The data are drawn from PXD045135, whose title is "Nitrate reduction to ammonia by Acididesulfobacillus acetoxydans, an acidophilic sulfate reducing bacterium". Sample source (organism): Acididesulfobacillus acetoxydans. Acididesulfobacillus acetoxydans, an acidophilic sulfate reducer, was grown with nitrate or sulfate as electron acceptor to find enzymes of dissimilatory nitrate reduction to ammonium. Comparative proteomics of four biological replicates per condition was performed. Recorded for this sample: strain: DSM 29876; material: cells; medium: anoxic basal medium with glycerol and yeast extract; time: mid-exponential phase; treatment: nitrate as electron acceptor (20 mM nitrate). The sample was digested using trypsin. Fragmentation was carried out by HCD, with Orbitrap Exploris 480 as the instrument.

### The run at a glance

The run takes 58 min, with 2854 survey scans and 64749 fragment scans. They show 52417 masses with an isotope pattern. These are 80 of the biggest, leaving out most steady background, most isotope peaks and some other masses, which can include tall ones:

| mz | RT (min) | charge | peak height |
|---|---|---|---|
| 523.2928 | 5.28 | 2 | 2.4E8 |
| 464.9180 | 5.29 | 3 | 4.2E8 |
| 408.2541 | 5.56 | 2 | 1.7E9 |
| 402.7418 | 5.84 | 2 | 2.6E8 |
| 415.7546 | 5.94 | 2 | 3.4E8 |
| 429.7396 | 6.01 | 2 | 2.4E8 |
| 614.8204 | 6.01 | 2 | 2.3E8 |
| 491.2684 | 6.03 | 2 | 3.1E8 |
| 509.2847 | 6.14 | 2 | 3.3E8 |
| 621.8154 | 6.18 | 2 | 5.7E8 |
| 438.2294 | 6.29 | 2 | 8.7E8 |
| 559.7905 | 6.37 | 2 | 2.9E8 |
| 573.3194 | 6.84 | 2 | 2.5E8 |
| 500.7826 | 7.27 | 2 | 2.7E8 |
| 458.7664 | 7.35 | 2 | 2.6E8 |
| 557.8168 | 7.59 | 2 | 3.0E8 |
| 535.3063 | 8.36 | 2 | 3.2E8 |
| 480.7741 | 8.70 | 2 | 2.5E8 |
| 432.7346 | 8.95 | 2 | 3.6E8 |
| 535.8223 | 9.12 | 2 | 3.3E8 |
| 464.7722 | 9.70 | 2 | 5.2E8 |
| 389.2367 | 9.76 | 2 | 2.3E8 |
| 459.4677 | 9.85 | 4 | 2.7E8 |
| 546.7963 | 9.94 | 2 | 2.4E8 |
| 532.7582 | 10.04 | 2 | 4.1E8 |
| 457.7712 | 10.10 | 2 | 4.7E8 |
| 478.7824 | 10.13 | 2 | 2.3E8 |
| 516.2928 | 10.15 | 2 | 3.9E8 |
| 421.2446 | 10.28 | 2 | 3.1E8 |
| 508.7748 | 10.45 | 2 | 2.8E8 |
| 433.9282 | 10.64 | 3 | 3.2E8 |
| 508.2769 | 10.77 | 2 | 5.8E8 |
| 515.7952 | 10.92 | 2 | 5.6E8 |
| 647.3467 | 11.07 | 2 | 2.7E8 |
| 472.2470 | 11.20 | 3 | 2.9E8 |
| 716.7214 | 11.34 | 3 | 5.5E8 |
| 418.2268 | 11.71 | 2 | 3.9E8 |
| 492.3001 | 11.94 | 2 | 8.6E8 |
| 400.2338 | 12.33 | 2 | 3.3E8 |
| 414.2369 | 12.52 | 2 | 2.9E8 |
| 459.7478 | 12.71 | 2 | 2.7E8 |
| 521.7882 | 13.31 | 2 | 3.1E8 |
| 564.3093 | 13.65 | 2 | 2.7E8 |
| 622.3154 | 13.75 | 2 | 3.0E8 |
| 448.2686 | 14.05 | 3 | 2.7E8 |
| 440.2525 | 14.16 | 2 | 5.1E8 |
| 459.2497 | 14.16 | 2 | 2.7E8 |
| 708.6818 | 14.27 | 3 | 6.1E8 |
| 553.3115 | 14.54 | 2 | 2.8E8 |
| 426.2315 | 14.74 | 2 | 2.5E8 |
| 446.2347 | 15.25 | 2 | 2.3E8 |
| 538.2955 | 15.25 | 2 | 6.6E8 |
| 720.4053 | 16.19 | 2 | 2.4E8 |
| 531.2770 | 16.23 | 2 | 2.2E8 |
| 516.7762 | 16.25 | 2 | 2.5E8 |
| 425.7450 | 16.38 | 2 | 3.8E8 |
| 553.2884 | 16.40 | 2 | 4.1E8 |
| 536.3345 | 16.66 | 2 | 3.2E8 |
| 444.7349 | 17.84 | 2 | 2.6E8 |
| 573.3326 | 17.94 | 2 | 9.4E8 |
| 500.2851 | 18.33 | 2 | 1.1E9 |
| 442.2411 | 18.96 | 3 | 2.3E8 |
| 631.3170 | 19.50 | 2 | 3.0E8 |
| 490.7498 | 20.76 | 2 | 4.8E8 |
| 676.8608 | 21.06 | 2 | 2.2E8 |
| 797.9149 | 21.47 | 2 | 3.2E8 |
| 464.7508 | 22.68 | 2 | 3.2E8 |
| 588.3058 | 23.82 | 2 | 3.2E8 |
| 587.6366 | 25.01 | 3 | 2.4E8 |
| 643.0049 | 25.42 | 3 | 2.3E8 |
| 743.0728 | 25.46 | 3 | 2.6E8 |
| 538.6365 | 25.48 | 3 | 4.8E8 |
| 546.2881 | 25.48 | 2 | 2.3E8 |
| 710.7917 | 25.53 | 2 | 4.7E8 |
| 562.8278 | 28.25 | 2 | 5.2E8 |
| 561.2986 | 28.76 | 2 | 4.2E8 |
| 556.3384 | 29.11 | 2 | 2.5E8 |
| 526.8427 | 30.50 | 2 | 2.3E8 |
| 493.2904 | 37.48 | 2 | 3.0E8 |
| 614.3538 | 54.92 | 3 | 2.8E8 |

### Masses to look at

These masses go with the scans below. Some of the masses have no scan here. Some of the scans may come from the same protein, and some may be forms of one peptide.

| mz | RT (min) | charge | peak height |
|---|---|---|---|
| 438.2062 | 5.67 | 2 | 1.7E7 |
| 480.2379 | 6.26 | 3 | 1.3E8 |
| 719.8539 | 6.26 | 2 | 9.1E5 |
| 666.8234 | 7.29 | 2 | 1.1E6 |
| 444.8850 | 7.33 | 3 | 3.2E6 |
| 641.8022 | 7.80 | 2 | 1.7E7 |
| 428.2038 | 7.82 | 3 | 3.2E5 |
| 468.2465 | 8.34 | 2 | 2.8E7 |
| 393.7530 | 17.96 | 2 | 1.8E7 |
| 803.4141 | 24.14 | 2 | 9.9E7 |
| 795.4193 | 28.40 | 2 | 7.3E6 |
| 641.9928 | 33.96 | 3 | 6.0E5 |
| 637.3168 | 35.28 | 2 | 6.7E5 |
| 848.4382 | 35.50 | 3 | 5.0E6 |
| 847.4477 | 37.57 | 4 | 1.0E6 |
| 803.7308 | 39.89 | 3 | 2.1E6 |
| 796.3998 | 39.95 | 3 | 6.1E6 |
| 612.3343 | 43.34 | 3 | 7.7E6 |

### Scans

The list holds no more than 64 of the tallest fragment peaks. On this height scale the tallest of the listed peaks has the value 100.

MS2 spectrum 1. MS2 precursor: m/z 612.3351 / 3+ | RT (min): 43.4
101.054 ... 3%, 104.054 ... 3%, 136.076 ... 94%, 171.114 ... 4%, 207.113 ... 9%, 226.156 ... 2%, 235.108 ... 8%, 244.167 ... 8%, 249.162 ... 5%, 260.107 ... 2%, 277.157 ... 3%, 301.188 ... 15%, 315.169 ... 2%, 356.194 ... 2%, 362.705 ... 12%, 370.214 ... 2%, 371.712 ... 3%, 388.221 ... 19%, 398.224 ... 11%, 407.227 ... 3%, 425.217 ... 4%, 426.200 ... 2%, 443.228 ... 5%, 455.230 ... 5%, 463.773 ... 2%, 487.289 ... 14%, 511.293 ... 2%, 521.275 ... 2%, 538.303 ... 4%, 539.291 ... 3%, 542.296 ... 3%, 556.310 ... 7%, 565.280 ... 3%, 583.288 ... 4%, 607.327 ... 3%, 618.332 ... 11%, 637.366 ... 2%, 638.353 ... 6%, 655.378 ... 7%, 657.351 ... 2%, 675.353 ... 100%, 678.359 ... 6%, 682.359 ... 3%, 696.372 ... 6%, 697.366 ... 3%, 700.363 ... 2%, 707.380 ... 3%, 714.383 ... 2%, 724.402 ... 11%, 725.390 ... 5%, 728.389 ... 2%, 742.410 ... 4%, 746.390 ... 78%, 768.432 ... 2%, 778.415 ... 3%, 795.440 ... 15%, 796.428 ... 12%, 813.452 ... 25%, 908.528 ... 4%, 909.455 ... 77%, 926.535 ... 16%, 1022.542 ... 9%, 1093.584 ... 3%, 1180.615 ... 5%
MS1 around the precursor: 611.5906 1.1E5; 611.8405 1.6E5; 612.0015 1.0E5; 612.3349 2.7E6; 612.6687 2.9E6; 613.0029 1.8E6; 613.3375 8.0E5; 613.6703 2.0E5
Fragment ions:
ion	m/z
y2	244.167
y3	301.188
y4	388.221
y5	487.289
y6	618.332
y7	675.353
y8	746.390
y9	909.455
y9++	455.230
y10	1022.542
y11	1093.584
y12	1180.615
b2	171.114
b4	356.194
b5	443.228
b6	556.310
b7	655.378
b8	742.410
b9	813.452
b10	926.535
y2-H2O	226.156
y4-H2O	370.214
b5-H2O	425.217
b5-NH3	426.200
b6-H2O	538.303
b6-NH3	539.291
b7-H2O	637.366
b7-NH3	638.353
b8-H2O	724.402
b8-NH3	725.390
b9-H2O	795.440
b9-NH3	796.428
b10-H2O	908.528
internal YA-CO	207.113
internal YA	235.108
internal IY-CO	249.162
internal AGM	260.107
internal IY	277.157
internal NSL	315.169
M immonium	104.054
Y immonium	136.076
Best match: LGANSLVSAIYAGMVSGPK
Reliability: confident
Alternative assignments: none found
Protein: succinate dehydrogenase (DEACI_2530, A0A8S0X5Q6)

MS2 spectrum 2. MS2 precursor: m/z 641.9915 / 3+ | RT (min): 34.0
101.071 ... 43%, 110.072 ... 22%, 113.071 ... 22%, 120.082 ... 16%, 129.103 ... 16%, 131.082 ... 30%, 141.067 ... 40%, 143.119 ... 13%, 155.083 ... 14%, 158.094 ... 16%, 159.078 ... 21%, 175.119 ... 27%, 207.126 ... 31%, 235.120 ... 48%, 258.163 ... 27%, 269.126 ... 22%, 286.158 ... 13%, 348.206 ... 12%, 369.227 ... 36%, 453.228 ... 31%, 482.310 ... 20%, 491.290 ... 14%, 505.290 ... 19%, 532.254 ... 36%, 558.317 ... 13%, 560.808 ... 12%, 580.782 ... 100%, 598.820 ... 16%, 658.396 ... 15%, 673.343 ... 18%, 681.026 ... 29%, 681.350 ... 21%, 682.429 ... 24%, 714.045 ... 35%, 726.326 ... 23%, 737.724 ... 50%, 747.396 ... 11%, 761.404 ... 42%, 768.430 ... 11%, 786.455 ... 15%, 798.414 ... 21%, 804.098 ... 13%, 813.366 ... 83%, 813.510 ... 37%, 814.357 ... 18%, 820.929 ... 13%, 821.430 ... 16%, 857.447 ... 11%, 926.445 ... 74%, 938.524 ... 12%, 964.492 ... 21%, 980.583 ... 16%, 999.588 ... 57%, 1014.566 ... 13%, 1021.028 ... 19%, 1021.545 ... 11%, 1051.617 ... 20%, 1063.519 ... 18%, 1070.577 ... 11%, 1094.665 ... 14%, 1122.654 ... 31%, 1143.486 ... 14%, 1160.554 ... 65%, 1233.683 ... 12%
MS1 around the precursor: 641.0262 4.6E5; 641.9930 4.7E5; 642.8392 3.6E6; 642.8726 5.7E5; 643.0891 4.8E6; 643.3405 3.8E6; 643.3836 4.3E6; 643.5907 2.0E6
Fragment ions:
ion	m/z
y1	175.119
y3	369.227
y4	482.310
y6	682.429
y13++	747.396
y14++	820.929
b2	155.083
b10	1143.486
y1-NH3	158.094
F immonium	120.082
y14++ isotope	821.430
Best match: GPEFSYEPVDVSLIPPR with a sodium ion in place of a proton (+21.982 Da) (unlocalised)
Reliability: possible
Alternative assignments: none found
Protein: succinate dehydrogenase (DEACI_2530, A0A8S0X5Q6), if the peptide is right

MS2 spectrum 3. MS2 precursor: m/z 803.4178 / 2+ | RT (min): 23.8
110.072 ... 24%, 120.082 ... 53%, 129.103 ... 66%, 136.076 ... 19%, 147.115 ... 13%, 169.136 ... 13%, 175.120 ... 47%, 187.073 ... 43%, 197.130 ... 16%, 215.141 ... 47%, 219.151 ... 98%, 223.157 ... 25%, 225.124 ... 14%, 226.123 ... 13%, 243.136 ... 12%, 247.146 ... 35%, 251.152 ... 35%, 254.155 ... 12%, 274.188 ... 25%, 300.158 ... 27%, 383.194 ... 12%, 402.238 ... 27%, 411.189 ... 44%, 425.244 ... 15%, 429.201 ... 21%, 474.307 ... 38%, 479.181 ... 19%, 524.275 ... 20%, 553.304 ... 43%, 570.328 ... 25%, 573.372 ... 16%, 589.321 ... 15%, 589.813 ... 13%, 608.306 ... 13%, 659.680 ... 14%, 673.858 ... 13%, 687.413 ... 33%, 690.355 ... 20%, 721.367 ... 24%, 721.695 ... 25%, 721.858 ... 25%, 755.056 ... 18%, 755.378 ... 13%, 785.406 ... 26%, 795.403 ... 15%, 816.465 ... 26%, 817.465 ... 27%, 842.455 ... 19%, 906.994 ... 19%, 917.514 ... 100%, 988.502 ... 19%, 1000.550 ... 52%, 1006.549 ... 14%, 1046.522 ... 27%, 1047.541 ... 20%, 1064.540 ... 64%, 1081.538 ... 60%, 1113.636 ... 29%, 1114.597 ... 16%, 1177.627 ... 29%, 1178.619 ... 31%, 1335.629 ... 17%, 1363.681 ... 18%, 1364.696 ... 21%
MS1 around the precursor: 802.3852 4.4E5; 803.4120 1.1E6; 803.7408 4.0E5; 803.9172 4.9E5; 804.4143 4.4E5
Fragment ions:
ion	m/z
y1	175.120
y2	274.188
y4	474.307
y5	573.372
y6	687.413
y7	816.465
y8	917.514
y9	1064.540
y10	1177.627
y10++	589.321
y12	1363.681
b2	243.136
b3	300.158
b4	429.201
y9-CH4SO	1000.550
y9-H2O	1046.522
y10-CH4SO	1113.636
b2-H2O	225.124
b4-H2O	411.189
b5-H2O	524.275
a2	215.141
y7 isotope	817.465
y12 isotope	1364.696
Best match: ELGELM(ox)TENVTVVR
Reliability: confident
Alternative assignments: none found
Protein: succinate dehydrogenase (DEACI_2530, A0A8S0X5Q6)

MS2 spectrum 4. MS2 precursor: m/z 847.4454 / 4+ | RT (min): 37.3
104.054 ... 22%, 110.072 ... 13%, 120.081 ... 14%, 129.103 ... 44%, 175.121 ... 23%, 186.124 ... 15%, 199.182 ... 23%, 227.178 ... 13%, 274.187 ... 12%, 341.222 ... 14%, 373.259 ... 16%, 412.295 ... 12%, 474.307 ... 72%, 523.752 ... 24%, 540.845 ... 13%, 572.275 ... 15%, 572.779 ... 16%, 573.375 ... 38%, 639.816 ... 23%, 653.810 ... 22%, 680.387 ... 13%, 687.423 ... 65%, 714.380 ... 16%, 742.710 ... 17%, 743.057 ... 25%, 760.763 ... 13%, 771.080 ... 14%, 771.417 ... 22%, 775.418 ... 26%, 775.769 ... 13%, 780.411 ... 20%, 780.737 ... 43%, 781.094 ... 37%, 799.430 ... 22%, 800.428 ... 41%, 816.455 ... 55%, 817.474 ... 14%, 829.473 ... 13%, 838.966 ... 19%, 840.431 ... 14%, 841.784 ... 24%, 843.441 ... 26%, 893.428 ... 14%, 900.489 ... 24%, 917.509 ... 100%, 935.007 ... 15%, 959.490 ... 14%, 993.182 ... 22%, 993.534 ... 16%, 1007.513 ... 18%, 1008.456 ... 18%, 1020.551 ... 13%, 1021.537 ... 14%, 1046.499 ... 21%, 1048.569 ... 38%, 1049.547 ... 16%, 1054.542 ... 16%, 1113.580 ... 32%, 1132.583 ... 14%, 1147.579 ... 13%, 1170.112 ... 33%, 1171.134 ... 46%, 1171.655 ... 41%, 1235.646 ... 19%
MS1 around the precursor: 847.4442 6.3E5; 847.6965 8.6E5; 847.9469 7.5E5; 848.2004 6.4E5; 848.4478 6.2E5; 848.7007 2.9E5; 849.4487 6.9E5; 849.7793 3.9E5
Relative to scan 3, the neutral mass is about 1780.93 Da heavier. Recurring here: that scan's y1, y2, y4, y5, y6, y7 and y8.
Fragment ions:
ion	m/z
y1	175.121
y2	274.187
y3	373.259
y4	474.307
y5	573.375
y6	687.423
y7	816.455
y8	917.509
y9	1048.569
y20++	1171.134
y20+++	781.094
b2	227.178
b3	341.222
b9	1046.499
b9++	523.752
b10++	572.275
b11++	653.810
b17++	1020.551
b19++	1113.580
b19+++	742.710
b20++	1170.112
b20+++	780.411
b21++	1235.646
y7-NH3	799.430
y8-NH3	900.489
a2	199.182
M immonium	104.054
H immonium	110.072
b10++ isotope	572.779
Best match: ILNMHGHENPYLLHKELGELMTENVTVVR
Reliability: confident
Alternative assignments: none found
Protein: succinate dehydrogenase (DEACI_2530, A0A8S0X5Q6)

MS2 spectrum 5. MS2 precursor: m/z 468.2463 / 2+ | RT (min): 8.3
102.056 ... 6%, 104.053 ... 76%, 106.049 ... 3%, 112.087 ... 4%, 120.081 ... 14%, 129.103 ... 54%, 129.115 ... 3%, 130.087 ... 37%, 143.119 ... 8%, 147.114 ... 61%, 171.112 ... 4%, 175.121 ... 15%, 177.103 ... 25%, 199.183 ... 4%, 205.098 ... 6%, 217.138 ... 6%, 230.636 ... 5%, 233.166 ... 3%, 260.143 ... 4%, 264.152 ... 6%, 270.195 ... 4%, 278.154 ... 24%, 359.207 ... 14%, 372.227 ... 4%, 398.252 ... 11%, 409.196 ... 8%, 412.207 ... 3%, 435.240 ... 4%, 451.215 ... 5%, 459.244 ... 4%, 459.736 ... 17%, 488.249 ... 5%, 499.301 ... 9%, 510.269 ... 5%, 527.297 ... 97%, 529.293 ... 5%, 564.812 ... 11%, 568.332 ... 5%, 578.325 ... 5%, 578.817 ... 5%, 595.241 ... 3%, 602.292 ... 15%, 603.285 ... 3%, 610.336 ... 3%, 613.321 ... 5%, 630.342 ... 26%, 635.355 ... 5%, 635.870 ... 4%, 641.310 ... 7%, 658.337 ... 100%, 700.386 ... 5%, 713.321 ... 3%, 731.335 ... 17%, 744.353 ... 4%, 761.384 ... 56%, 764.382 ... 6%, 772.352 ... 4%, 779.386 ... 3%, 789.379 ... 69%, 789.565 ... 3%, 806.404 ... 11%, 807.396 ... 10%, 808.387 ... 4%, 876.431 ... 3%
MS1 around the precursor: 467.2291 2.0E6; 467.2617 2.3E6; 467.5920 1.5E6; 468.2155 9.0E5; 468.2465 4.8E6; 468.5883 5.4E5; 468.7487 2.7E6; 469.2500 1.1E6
Fragment ions:
ion	m/z
y1	147.114
y2	278.154
y3	409.196
y6	779.386
b2	270.195
b3	398.252
b4	527.297
b4++	264.152
b5	658.337
b6	789.379
y1-H2O	129.103
y1-NH3	130.087
y2-H2O	260.143
b4-NH3	510.269
b5-NH3	641.310
b6-NH3	772.352
a1	129.115
a4	499.301
a5	630.342
a6	761.384
prec-H2O++	459.244
prec-NH3++	459.736
E immonium	102.056
M immonium	104.053
R-NH3 immonium	112.087
Best match: RLQEMMK
Reliability: confident
Alternative assignments: none found
Protein: succinate dehydrogenase (DEACI_2530, A0A8S0X5Q6)
Probably mixed in: GFENEPSR, charge 2, m/z 468.22; its peaks: y1 175.121, b2 205.098, y3 359.207, y4 488.249, y5 602.292, y6 731.335

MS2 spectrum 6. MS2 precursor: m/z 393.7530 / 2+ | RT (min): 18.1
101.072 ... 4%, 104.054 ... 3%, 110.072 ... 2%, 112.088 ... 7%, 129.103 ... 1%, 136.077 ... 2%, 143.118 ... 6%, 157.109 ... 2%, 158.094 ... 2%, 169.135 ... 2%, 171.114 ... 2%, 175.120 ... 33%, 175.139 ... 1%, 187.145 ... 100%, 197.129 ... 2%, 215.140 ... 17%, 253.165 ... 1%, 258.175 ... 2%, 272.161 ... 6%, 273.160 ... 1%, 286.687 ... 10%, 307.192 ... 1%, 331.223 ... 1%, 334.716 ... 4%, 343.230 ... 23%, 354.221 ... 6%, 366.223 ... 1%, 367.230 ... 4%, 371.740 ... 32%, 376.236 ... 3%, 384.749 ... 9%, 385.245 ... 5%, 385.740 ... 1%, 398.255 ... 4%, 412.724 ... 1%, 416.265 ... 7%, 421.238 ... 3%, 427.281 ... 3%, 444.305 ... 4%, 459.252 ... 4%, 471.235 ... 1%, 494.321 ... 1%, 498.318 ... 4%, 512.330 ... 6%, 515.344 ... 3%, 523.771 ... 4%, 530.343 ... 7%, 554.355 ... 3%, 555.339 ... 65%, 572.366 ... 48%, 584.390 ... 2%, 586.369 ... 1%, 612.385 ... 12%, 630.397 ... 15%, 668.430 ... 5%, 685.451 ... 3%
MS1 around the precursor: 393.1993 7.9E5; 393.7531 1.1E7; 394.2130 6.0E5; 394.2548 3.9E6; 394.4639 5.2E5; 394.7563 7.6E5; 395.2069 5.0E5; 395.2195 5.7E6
Fragment ions:
ion	m/z
y1	175.120
y2	331.223
y3	444.305
y4	515.344
y4++	258.175
y5	572.366
y5++	286.687
y6	685.451
y6++	343.230
b2	215.140
b3	272.161
b6	612.385
y1-H2O	157.109
y1-NH3	158.094
y3-NH3	427.281
y4-NH3	498.318
y5-NH3	555.339
y6-NH3	668.430
y6-NH3++	334.716
b2-H2O	197.129
a2	187.145
a6	584.390
prec-H2O++	384.749
prec-NH3++	385.245
internal LG-CO	143.118
internal LG	171.114
internal GALR	398.255
R-NH3 immonium	112.088
Best match: TLGALRR
Reliability: confident
Alternative assignments: none found
Protein: succinate dehydrogenase (DEACI_2530, A0A8S0X5Q6)

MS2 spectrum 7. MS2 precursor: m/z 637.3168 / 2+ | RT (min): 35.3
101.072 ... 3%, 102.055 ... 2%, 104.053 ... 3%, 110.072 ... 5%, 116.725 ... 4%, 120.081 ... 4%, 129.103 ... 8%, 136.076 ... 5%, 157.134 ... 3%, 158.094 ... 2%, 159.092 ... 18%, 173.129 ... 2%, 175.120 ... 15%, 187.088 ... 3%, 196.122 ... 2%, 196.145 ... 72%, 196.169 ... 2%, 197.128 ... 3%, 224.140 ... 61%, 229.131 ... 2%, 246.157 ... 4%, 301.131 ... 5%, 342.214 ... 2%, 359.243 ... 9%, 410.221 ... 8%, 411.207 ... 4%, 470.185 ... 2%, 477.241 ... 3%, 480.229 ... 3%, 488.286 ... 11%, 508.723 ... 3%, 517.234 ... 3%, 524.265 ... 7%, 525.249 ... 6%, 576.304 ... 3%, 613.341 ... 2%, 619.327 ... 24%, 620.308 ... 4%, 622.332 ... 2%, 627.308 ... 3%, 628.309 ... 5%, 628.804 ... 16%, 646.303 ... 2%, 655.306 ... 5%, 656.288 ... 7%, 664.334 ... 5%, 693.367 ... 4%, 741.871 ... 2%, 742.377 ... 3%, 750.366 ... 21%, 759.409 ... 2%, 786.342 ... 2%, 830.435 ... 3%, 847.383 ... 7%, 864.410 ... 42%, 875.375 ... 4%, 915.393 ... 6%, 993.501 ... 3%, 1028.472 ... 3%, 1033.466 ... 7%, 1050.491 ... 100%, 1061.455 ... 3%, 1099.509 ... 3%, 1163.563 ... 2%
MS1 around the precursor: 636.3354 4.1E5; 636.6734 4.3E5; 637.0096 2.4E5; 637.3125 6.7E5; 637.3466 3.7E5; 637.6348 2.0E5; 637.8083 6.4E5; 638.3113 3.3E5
Fragment ions: none made
Best match: unidentified

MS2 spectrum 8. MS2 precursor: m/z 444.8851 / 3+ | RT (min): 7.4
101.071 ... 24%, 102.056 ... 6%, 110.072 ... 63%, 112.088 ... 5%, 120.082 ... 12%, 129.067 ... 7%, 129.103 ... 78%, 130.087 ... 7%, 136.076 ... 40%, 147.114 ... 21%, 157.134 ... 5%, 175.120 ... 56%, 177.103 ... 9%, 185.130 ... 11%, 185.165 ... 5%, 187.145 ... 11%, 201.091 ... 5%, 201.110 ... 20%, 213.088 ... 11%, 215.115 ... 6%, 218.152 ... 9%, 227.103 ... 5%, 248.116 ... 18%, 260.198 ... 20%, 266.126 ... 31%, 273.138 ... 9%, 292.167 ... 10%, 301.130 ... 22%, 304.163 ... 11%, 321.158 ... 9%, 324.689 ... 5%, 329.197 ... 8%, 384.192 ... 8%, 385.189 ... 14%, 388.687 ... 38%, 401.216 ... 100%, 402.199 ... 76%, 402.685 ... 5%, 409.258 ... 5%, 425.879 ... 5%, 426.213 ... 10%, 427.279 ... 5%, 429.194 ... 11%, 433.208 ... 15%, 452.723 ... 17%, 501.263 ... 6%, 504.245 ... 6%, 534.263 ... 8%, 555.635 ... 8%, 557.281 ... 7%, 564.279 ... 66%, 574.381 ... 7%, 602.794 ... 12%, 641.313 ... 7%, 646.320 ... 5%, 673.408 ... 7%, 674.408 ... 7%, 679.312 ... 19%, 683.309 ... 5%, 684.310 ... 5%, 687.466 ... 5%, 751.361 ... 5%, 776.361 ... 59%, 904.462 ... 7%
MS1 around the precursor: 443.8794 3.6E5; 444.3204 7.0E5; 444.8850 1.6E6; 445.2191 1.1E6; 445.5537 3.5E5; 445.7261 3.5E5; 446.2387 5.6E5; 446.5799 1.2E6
Fragment ions:
ion	m/z
y1	175.120
y2	304.163
y3	401.216
y3++	201.110
y4	564.279
y5	679.312
y6	776.361
y6++	388.687
y7	904.462
y7++	452.723
y8++	534.263
y9++	602.794
y9+++	402.199
y10+++	425.879
b2	129.067
b3	266.126
b4	429.194
b5	557.281
b7++	385.189
y3-NH3	384.192
b3-H2O	248.116
b7-H2O	751.361
a2	101.071
internal PD	213.088
internal PE	227.103
internal HY-CO	273.138
internal YK	292.167
internal HY	301.130
internal YKPD	504.245
E immonium	102.056
H immonium	110.072
R-NH3 immonium	112.088
Y immonium	136.076
Best match: GAHYKPDYPER
Reliability: confident
Alternative assignments: none found
Protein: succinate dehydrogenase (DEACI_2530, A0A8S0X5Q6)

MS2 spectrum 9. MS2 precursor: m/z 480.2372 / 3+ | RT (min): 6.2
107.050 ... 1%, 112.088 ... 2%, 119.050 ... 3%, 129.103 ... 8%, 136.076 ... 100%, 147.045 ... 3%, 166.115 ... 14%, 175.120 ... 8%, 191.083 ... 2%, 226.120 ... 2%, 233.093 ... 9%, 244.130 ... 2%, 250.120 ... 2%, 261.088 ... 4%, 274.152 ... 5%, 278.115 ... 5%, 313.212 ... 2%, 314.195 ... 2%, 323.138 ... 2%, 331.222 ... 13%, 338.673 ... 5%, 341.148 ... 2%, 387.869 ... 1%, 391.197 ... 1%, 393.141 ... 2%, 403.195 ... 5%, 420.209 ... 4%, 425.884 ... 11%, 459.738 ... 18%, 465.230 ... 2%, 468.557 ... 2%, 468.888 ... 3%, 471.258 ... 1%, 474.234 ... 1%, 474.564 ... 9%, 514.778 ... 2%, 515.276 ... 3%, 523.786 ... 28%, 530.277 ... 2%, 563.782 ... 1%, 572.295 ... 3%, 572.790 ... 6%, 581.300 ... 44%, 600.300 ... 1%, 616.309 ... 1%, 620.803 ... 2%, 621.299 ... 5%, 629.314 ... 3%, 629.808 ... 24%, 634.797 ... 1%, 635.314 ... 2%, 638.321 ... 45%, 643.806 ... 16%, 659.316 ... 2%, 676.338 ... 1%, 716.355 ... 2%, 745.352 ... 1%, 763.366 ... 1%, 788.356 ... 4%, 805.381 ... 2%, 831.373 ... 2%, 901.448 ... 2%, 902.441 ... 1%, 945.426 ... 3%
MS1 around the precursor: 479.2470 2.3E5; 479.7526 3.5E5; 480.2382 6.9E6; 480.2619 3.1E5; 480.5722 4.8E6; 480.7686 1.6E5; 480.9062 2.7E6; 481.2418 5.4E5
Fragment ions:
ion	m/z
y1	175.120
y2	331.222
y2++	166.115
y4++	274.152
y5	676.338
y5++	338.673
y6	805.381
y6++	403.195
y7++	459.738
y8++	523.786
y9++	581.300
y9+++	387.869
y10++	638.321
y10+++	425.884
b2	278.115
b3	393.141
b6	763.366
y2-H2O	313.212
y2-NH3	314.195
y5-NH3	659.316
y6-NH3	788.356
y7-NH3	901.448
y8-H2O++	514.778
y8-NH3++	515.276
y9-H2O++	572.295
y9-NH3++	572.790
y10-H2O++	629.314
y10-NH3++	629.808
b2-NH3	261.088
b5-H2O	616.309
b6-H2O	745.352
a2	250.120
prec-H2O+++	474.234
prec-NH3+++	474.564
internal DK	244.130
internal NDKL	471.258
R-NH3 immonium	112.088
Y immonium	136.076
Best match: YNDKLEETDRR
Reliability: confident
Alternative assignments: none found
Protein: succinate dehydrogenase (DEACI_2530, A0A8S0X5Q6)

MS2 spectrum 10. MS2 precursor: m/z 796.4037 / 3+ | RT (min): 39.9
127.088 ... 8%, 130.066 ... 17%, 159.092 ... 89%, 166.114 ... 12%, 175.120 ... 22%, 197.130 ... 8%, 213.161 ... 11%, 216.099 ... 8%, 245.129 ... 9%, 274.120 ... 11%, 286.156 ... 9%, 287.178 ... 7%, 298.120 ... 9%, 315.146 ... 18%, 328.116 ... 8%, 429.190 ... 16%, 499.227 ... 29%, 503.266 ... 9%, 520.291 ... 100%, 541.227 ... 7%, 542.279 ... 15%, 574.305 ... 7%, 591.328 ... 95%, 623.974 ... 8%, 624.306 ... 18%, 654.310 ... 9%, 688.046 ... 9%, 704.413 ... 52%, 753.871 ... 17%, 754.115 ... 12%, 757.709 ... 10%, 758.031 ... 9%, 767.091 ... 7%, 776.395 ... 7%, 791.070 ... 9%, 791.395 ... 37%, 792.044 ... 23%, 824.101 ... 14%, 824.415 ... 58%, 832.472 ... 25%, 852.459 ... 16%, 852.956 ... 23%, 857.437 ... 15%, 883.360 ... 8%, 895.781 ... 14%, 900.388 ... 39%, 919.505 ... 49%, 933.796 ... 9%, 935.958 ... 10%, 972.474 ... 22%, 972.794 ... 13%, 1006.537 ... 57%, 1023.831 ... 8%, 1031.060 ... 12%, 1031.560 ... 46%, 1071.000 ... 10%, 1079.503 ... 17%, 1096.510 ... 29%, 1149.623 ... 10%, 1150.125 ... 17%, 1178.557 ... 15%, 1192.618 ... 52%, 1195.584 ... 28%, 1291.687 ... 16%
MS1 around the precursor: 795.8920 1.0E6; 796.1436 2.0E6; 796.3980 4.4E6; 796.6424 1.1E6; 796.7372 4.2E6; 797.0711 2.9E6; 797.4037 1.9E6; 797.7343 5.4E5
Fragment ions:
ion	m/z
y1	175.120
y4	520.291
y5	591.328
y6	704.413
y7	832.472
y8	919.505
y9	1006.537
y10	1192.618
y11	1291.687
b2	315.146
b3	429.190
b4	542.279
b8	900.388
b10	1096.510
b11	1195.584
y4-NH3	503.266
y5-NH3	574.305
b2-NH3	298.120
b8-NH3	883.360
b11-NH3	1178.557
internal PV	197.130
internal SQ	216.099
internal PF	245.129
internal WS	274.120
internal VW	286.156
internal DDP	328.116
W immonium	159.092
Best match: WQNIGADDPVVWSSQIAPFTR
Reliability: confident
Alternative assignments: none found
Protein: succinate dehydrogenase (DEACI_2530, A0A8S0X5Q6)

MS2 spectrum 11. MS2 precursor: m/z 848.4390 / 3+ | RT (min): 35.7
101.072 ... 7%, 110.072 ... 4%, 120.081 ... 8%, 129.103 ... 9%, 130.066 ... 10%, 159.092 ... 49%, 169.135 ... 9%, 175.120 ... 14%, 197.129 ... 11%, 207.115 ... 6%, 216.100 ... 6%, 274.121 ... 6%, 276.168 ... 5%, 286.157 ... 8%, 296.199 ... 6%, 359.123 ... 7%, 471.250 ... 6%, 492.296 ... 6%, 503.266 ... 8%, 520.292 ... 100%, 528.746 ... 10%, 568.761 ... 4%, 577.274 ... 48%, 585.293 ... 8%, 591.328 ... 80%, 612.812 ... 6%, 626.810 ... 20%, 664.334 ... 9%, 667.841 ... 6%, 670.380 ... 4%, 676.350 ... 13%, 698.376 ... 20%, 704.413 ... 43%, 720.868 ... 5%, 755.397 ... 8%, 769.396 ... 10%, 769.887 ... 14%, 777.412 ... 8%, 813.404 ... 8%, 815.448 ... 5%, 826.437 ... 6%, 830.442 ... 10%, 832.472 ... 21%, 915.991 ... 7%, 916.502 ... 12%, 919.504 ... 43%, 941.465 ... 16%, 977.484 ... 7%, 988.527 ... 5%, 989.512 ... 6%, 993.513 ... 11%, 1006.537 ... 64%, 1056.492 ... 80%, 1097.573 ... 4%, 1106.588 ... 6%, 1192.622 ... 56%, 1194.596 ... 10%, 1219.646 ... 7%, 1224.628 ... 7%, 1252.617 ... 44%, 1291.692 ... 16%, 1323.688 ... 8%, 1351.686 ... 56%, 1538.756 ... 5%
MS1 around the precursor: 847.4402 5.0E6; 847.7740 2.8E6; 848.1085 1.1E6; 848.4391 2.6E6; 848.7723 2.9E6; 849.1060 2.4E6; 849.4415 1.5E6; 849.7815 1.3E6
Relative to scan 10, the neutral mass is about 156.11 Da heavier. The peaks in common include scan 10's y4, y5, y6, y7, y8, y9, y10 and y11. Moved by the same mass: that scan's b2 to 471.250 (b3 here), b3 to 585.293 (b4 here), b4 to 698.376 (b5 here), b8 to 1056.492 (b9 here), b10 to 1252.617 (b11 here).
Fragment ions:
ion	m/z
y1	175.120
y2	276.168
y4	520.292
y5	591.328
y6	704.413
y7	832.472
y8	919.504
y9	1006.537
y10	1192.622
y11	1291.692
b3	471.250
b4	585.293
b5	698.376
b6	755.397
b7	826.437
b8	941.465
b9	1056.492
b9++	528.746
b10++	577.274
b11	1252.617
b11++	626.810
b12	1351.686
b12++	676.350
y4-NH3	503.266
y7-NH3	815.448
y9-H2O	988.527
y9-NH3	989.512
b10-NH3++	568.761
a5	670.380
a11	1224.628
a12	1323.688
internal PV-CO	169.135
internal PV	197.129
internal SQ	216.100
internal WS	274.121
internal VW	286.157
internal PVV	296.199
internal GADD	359.123
Q immonium	101.072
F immonium	120.081
W immonium	159.092
Best match: RWQNIGADDPVVWSSQIAPFTR
Reliability: confident
Alternative assignments: none found
Protein: succinate dehydrogenase (DEACI_2530, A0A8S0X5Q6)

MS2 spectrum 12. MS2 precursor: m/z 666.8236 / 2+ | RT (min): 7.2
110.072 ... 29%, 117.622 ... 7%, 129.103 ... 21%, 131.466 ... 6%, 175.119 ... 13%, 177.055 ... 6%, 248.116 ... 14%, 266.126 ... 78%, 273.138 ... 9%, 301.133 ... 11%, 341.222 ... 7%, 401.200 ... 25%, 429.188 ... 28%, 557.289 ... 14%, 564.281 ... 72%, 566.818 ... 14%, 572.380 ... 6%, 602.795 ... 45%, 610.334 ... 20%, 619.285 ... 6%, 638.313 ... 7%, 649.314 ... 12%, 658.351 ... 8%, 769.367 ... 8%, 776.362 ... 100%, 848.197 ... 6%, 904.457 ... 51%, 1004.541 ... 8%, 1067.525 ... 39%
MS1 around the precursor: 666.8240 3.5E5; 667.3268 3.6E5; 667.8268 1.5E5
Same neutral mass as scan 8, in a different charge state and at about the same time. Recurring here: that scan's b3, b4, b5, y1, y4, y6, y7 and y9++.
Fragment ions:
ion	m/z
y1	175.119
y4	564.281
y6	776.362
y7	904.457
y8	1067.525
y9++	602.795
y10++	638.313
b3	266.126
b4	429.188
b5	557.289
b7	769.367
b3-H2O	248.116
internal HY-CO	273.138
internal HY	301.133
H immonium	110.072
Best match: GAHYKPDYPER
Reliability: confident
Alternative assignments: none found
Protein: succinate dehydrogenase (DEACI_2530, A0A8S0X5Q6)

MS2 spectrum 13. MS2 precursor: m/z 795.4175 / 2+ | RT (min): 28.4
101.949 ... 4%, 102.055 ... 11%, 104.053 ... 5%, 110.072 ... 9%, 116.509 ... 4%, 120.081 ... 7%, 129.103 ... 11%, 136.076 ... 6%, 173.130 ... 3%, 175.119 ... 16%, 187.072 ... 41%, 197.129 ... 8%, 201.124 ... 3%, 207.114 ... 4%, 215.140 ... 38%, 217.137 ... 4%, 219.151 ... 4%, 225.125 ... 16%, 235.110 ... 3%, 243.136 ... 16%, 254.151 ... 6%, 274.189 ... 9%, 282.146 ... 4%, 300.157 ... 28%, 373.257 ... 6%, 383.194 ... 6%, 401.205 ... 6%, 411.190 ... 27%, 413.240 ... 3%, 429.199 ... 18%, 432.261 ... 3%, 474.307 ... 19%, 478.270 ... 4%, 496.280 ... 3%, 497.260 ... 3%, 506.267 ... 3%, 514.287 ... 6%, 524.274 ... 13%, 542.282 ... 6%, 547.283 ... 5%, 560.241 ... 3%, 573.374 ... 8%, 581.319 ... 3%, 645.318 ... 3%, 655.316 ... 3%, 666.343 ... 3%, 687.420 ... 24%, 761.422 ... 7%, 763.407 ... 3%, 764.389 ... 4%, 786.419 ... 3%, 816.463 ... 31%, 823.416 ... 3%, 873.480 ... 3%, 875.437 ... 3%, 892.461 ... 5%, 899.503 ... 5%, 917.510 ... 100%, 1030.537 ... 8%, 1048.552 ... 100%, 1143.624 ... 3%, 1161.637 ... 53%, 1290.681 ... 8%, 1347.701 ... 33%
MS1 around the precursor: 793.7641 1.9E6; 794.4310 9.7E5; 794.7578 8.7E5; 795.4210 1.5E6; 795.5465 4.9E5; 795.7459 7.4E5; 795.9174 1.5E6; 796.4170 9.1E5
Against scan 3, the neutral mass is about 16.00 Da lighter. The peaks in common include scan 3's b4, y1, y2, y4, y5, y6, y7 and y8. Moved by the same mass, divided by the ion's charge: that scan's y9 to 1048.552, y10 to 1161.637, y10++ to 581.319, y12 to 1347.701.
Fragment ions:
ion	m/z
y1	175.119
y2	274.189
y3	373.257
y4	474.307
y5	573.374
y6	687.420
y7	816.463
y8	917.510
y9	1048.552
y10	1161.637
y10++	581.319
y11	1290.681
y12	1347.701
b2	243.136
b3	300.157
b4	429.199
b5	542.282
y8-H2O	899.503
y9-H2O	1030.537
y10-H2O	1143.624
b2-H2O	225.125
b3-H2O	282.146
b4-H2O	411.190
b5-H2O	524.274
b6-H2O	655.316
a1	102.055
a2	215.140
a4	401.205
a5	514.287
prec-H2O++	786.419
internal VT-CO	173.130
internal GE	187.072
internal VT	201.124
internal LGEL	413.240
M immonium	104.053
Best match: ELGELMTENVTVVR
Reliability: confident
Alternative assignments: none found
Protein: succinate dehydrogenase (DEACI_2530, A0A8S0X5Q6)

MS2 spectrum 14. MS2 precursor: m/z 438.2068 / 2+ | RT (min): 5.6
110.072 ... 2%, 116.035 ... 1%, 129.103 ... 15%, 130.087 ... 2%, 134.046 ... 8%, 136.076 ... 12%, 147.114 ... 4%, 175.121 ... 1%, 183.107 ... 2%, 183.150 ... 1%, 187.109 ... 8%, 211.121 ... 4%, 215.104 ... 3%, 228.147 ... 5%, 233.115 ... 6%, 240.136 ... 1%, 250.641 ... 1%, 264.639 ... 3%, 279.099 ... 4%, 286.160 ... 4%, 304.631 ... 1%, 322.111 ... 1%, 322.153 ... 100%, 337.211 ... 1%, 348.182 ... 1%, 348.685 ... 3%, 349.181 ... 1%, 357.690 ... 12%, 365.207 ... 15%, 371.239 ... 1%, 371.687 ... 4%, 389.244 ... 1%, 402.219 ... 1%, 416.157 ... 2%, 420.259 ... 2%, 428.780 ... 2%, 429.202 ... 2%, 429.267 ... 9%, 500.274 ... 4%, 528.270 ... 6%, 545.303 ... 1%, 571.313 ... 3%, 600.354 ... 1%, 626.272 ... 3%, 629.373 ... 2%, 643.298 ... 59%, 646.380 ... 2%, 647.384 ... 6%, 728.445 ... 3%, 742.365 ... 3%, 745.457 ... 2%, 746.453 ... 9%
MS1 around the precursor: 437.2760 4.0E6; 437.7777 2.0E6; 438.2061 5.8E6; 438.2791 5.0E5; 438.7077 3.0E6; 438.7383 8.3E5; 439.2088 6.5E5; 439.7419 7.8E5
Fragment ions:
ion	m/z
y1	134.046
y2	233.115
b2	228.147
b3	365.207
b4	528.270
b4++	264.639
b5	643.298
b5++	322.153
b6	742.365
b6++	371.687
y1-H2O	116.035
y2-H2O	215.104
b2-NH3	211.121
b3-NH3	348.182
b5-NH3	626.272
a3	337.211
a4	500.274
prec-H2O++	429.202
internal YD	279.099
internal HYD	416.157
H immonium	110.072
Y immonium	136.076
Best match: ARHYDVD
Reliability: confident
Alternative assignments: none found
Protein: succinate dehydrogenase (DEACI_2530, A0A8S0X5Q6)

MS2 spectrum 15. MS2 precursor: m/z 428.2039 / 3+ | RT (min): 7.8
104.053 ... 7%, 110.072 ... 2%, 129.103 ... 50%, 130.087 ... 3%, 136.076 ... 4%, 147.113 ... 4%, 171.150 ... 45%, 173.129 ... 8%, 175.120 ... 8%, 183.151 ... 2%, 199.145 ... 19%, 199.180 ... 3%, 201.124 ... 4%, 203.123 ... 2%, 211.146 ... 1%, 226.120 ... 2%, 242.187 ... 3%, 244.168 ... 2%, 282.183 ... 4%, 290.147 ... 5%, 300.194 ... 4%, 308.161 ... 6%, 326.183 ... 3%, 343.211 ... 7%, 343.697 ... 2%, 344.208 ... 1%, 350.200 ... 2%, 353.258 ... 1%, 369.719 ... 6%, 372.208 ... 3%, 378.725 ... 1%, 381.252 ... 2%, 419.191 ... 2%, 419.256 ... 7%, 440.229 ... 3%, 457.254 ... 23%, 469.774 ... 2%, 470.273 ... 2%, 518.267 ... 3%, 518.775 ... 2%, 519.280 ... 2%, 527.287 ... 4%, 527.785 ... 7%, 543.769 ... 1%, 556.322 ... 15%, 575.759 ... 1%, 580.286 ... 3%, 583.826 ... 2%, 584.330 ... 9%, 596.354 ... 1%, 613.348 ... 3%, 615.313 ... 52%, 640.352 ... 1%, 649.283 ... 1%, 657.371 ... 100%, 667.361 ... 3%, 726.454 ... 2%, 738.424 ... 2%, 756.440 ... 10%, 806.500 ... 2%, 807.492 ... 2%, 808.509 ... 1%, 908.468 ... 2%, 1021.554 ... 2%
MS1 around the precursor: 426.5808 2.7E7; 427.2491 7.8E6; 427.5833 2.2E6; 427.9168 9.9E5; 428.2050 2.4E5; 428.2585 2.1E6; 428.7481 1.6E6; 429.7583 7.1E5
Fragment ions:
ion	m/z
y1	175.120
y2	290.147
y5	649.283
Y immonium	136.076
Best match: YNDKLEETDR
Reliability: probable
Alternative assignments: none found
Protein: succinate dehydrogenase (DEACI_2530, A0A8S0X5Q6)
Probably mixed in: VVTVNPAR, charge 2, m/z 428.26; its peaks: b2 199.145, b3 300.194, y3 343.211, y4 457.254, y5 556.322, y6 657.371, y7 756.440

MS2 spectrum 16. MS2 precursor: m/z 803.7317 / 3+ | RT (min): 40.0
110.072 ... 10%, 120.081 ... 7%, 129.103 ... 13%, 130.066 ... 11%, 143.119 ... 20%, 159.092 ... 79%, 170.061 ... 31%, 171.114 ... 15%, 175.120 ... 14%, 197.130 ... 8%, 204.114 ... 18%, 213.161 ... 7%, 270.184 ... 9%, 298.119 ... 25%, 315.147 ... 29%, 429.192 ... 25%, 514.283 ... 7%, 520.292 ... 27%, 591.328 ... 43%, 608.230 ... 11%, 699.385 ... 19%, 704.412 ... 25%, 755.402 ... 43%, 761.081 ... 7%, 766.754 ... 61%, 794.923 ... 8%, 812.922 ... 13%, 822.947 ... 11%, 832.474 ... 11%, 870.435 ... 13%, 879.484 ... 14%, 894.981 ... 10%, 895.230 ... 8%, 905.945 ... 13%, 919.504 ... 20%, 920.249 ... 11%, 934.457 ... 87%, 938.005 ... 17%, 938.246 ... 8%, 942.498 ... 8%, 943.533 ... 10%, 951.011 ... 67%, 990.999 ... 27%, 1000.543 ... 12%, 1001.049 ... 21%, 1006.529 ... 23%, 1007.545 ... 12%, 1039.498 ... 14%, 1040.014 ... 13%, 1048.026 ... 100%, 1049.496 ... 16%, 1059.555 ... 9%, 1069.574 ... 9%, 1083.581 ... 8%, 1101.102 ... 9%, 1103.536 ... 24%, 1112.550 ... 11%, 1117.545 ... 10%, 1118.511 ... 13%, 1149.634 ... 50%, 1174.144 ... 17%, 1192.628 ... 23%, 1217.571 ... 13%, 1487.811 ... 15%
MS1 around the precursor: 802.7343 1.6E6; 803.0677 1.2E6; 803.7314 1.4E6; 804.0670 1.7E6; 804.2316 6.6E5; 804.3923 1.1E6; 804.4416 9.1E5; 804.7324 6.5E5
Compared with scan 10, the neutral mass is about 21.98 Da heavier. The peaks in common include that scan's y1, y4, y5, y6, y7, y8, y9 and y10. Shifted by that mass: that scan's b11 to 1217.571.
Fragment ions:
ion	m/z
y1	175.120
y4	520.292
y5	591.328
y6	704.412
y7	832.474
y8	919.504
y9	1006.529
y10	1192.628
y13	1487.811
y14++	812.922
y15++	870.435
y16++	905.945
y17++	934.457
y18++	990.999
y19++	1048.026
b2	315.147
b3	429.192
b11	1217.571
y19-NH3++	1039.498
y20-NH3++	1103.536
b2-NH3	298.119
internal IG-CO	143.119
internal IG	171.114
internal PV	197.130
F immonium	120.081
W immonium	159.092
Best match: WQNIGADDPVVWSSQIAPFTR and a sodium ion in place of a proton (+21.982 Da), position not fixed by the fragments
Reliability: probable
Alternative assignments: none found
Protein: succinate dehydrogenase (DEACI_2530, A0A8S0X5Q6)

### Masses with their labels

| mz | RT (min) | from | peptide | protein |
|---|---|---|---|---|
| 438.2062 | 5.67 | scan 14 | ARHYDVD | succinate dehydrogenase (A0A8S0X5Q6) |
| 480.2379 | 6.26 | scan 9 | YNDKLEETDRR | succinate dehydrogenase (A0A8S0X5Q6) |
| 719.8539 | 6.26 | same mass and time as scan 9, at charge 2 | YNDKLEETDRR | succinate dehydrogenase (A0A8S0X5Q6) |
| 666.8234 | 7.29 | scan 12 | GAHYKPDYPER | succinate dehydrogenase (A0A8S0X5Q6) |
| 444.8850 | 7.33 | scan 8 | GAHYKPDYPER | succinate dehydrogenase (A0A8S0X5Q6) |
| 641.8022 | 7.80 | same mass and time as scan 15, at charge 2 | YNDKLEETDR | succinate dehydrogenase (A0A8S0X5Q6) |
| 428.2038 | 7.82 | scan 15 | YNDKLEETDR | succinate dehydrogenase (A0A8S0X5Q6) |
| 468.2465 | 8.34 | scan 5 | RLQEMMK | succinate dehydrogenase (A0A8S0X5Q6) |
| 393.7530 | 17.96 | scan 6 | TLGALRR | succinate dehydrogenase (A0A8S0X5Q6) |
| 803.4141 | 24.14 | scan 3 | ELGELM(ox)TENVTVVR | succinate dehydrogenase (A0A8S0X5Q6) |
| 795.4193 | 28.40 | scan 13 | ELGELMTENVTVVR | succinate dehydrogenase (A0A8S0X5Q6) |
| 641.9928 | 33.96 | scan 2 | GPEFSYEPVDVSLIPPR, carrying a sodium ion in place of a proton (+21.982 Da) at an undetermined site (only a guess) | succinate dehydrogenase (A0A8S0X5Q6), if the peptide is right |
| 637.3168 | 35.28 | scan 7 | no label | - |
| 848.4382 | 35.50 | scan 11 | RWQNIGADDPVVWSSQIAPFTR | succinate dehydrogenase (A0A8S0X5Q6) |
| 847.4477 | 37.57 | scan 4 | ILNMHGHENPYLLHKELGELMTENVTVVR | succinate dehydrogenase (A0A8S0X5Q6) |
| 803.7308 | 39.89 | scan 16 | WQNIGADDPVVWSSQIAPFTR plus a sodium ion in place of a proton (+21.982 Da), site not determined | succinate dehydrogenase (A0A8S0X5Q6) |
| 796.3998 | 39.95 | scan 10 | WQNIGADDPVVWSSQIAPFTR | succinate dehydrogenase (A0A8S0X5Q6) |
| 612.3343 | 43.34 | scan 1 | LGANSLVSAIYAGMVSGPK | succinate dehydrogenase (A0A8S0X5Q6) |

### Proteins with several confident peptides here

- Scans 1, 3, 4, 5, 6, 8, 9, 10, 11, 12, 13, 14, 15 and 16: 11 peptides of succinate dehydrogenase (DEACI_2530, A0A8S0X5Q6). These scans cover residues 384-402, 436-503, 516-522, 527-537 and 571-577 of its 577 residues. Scan 2 may belong here too.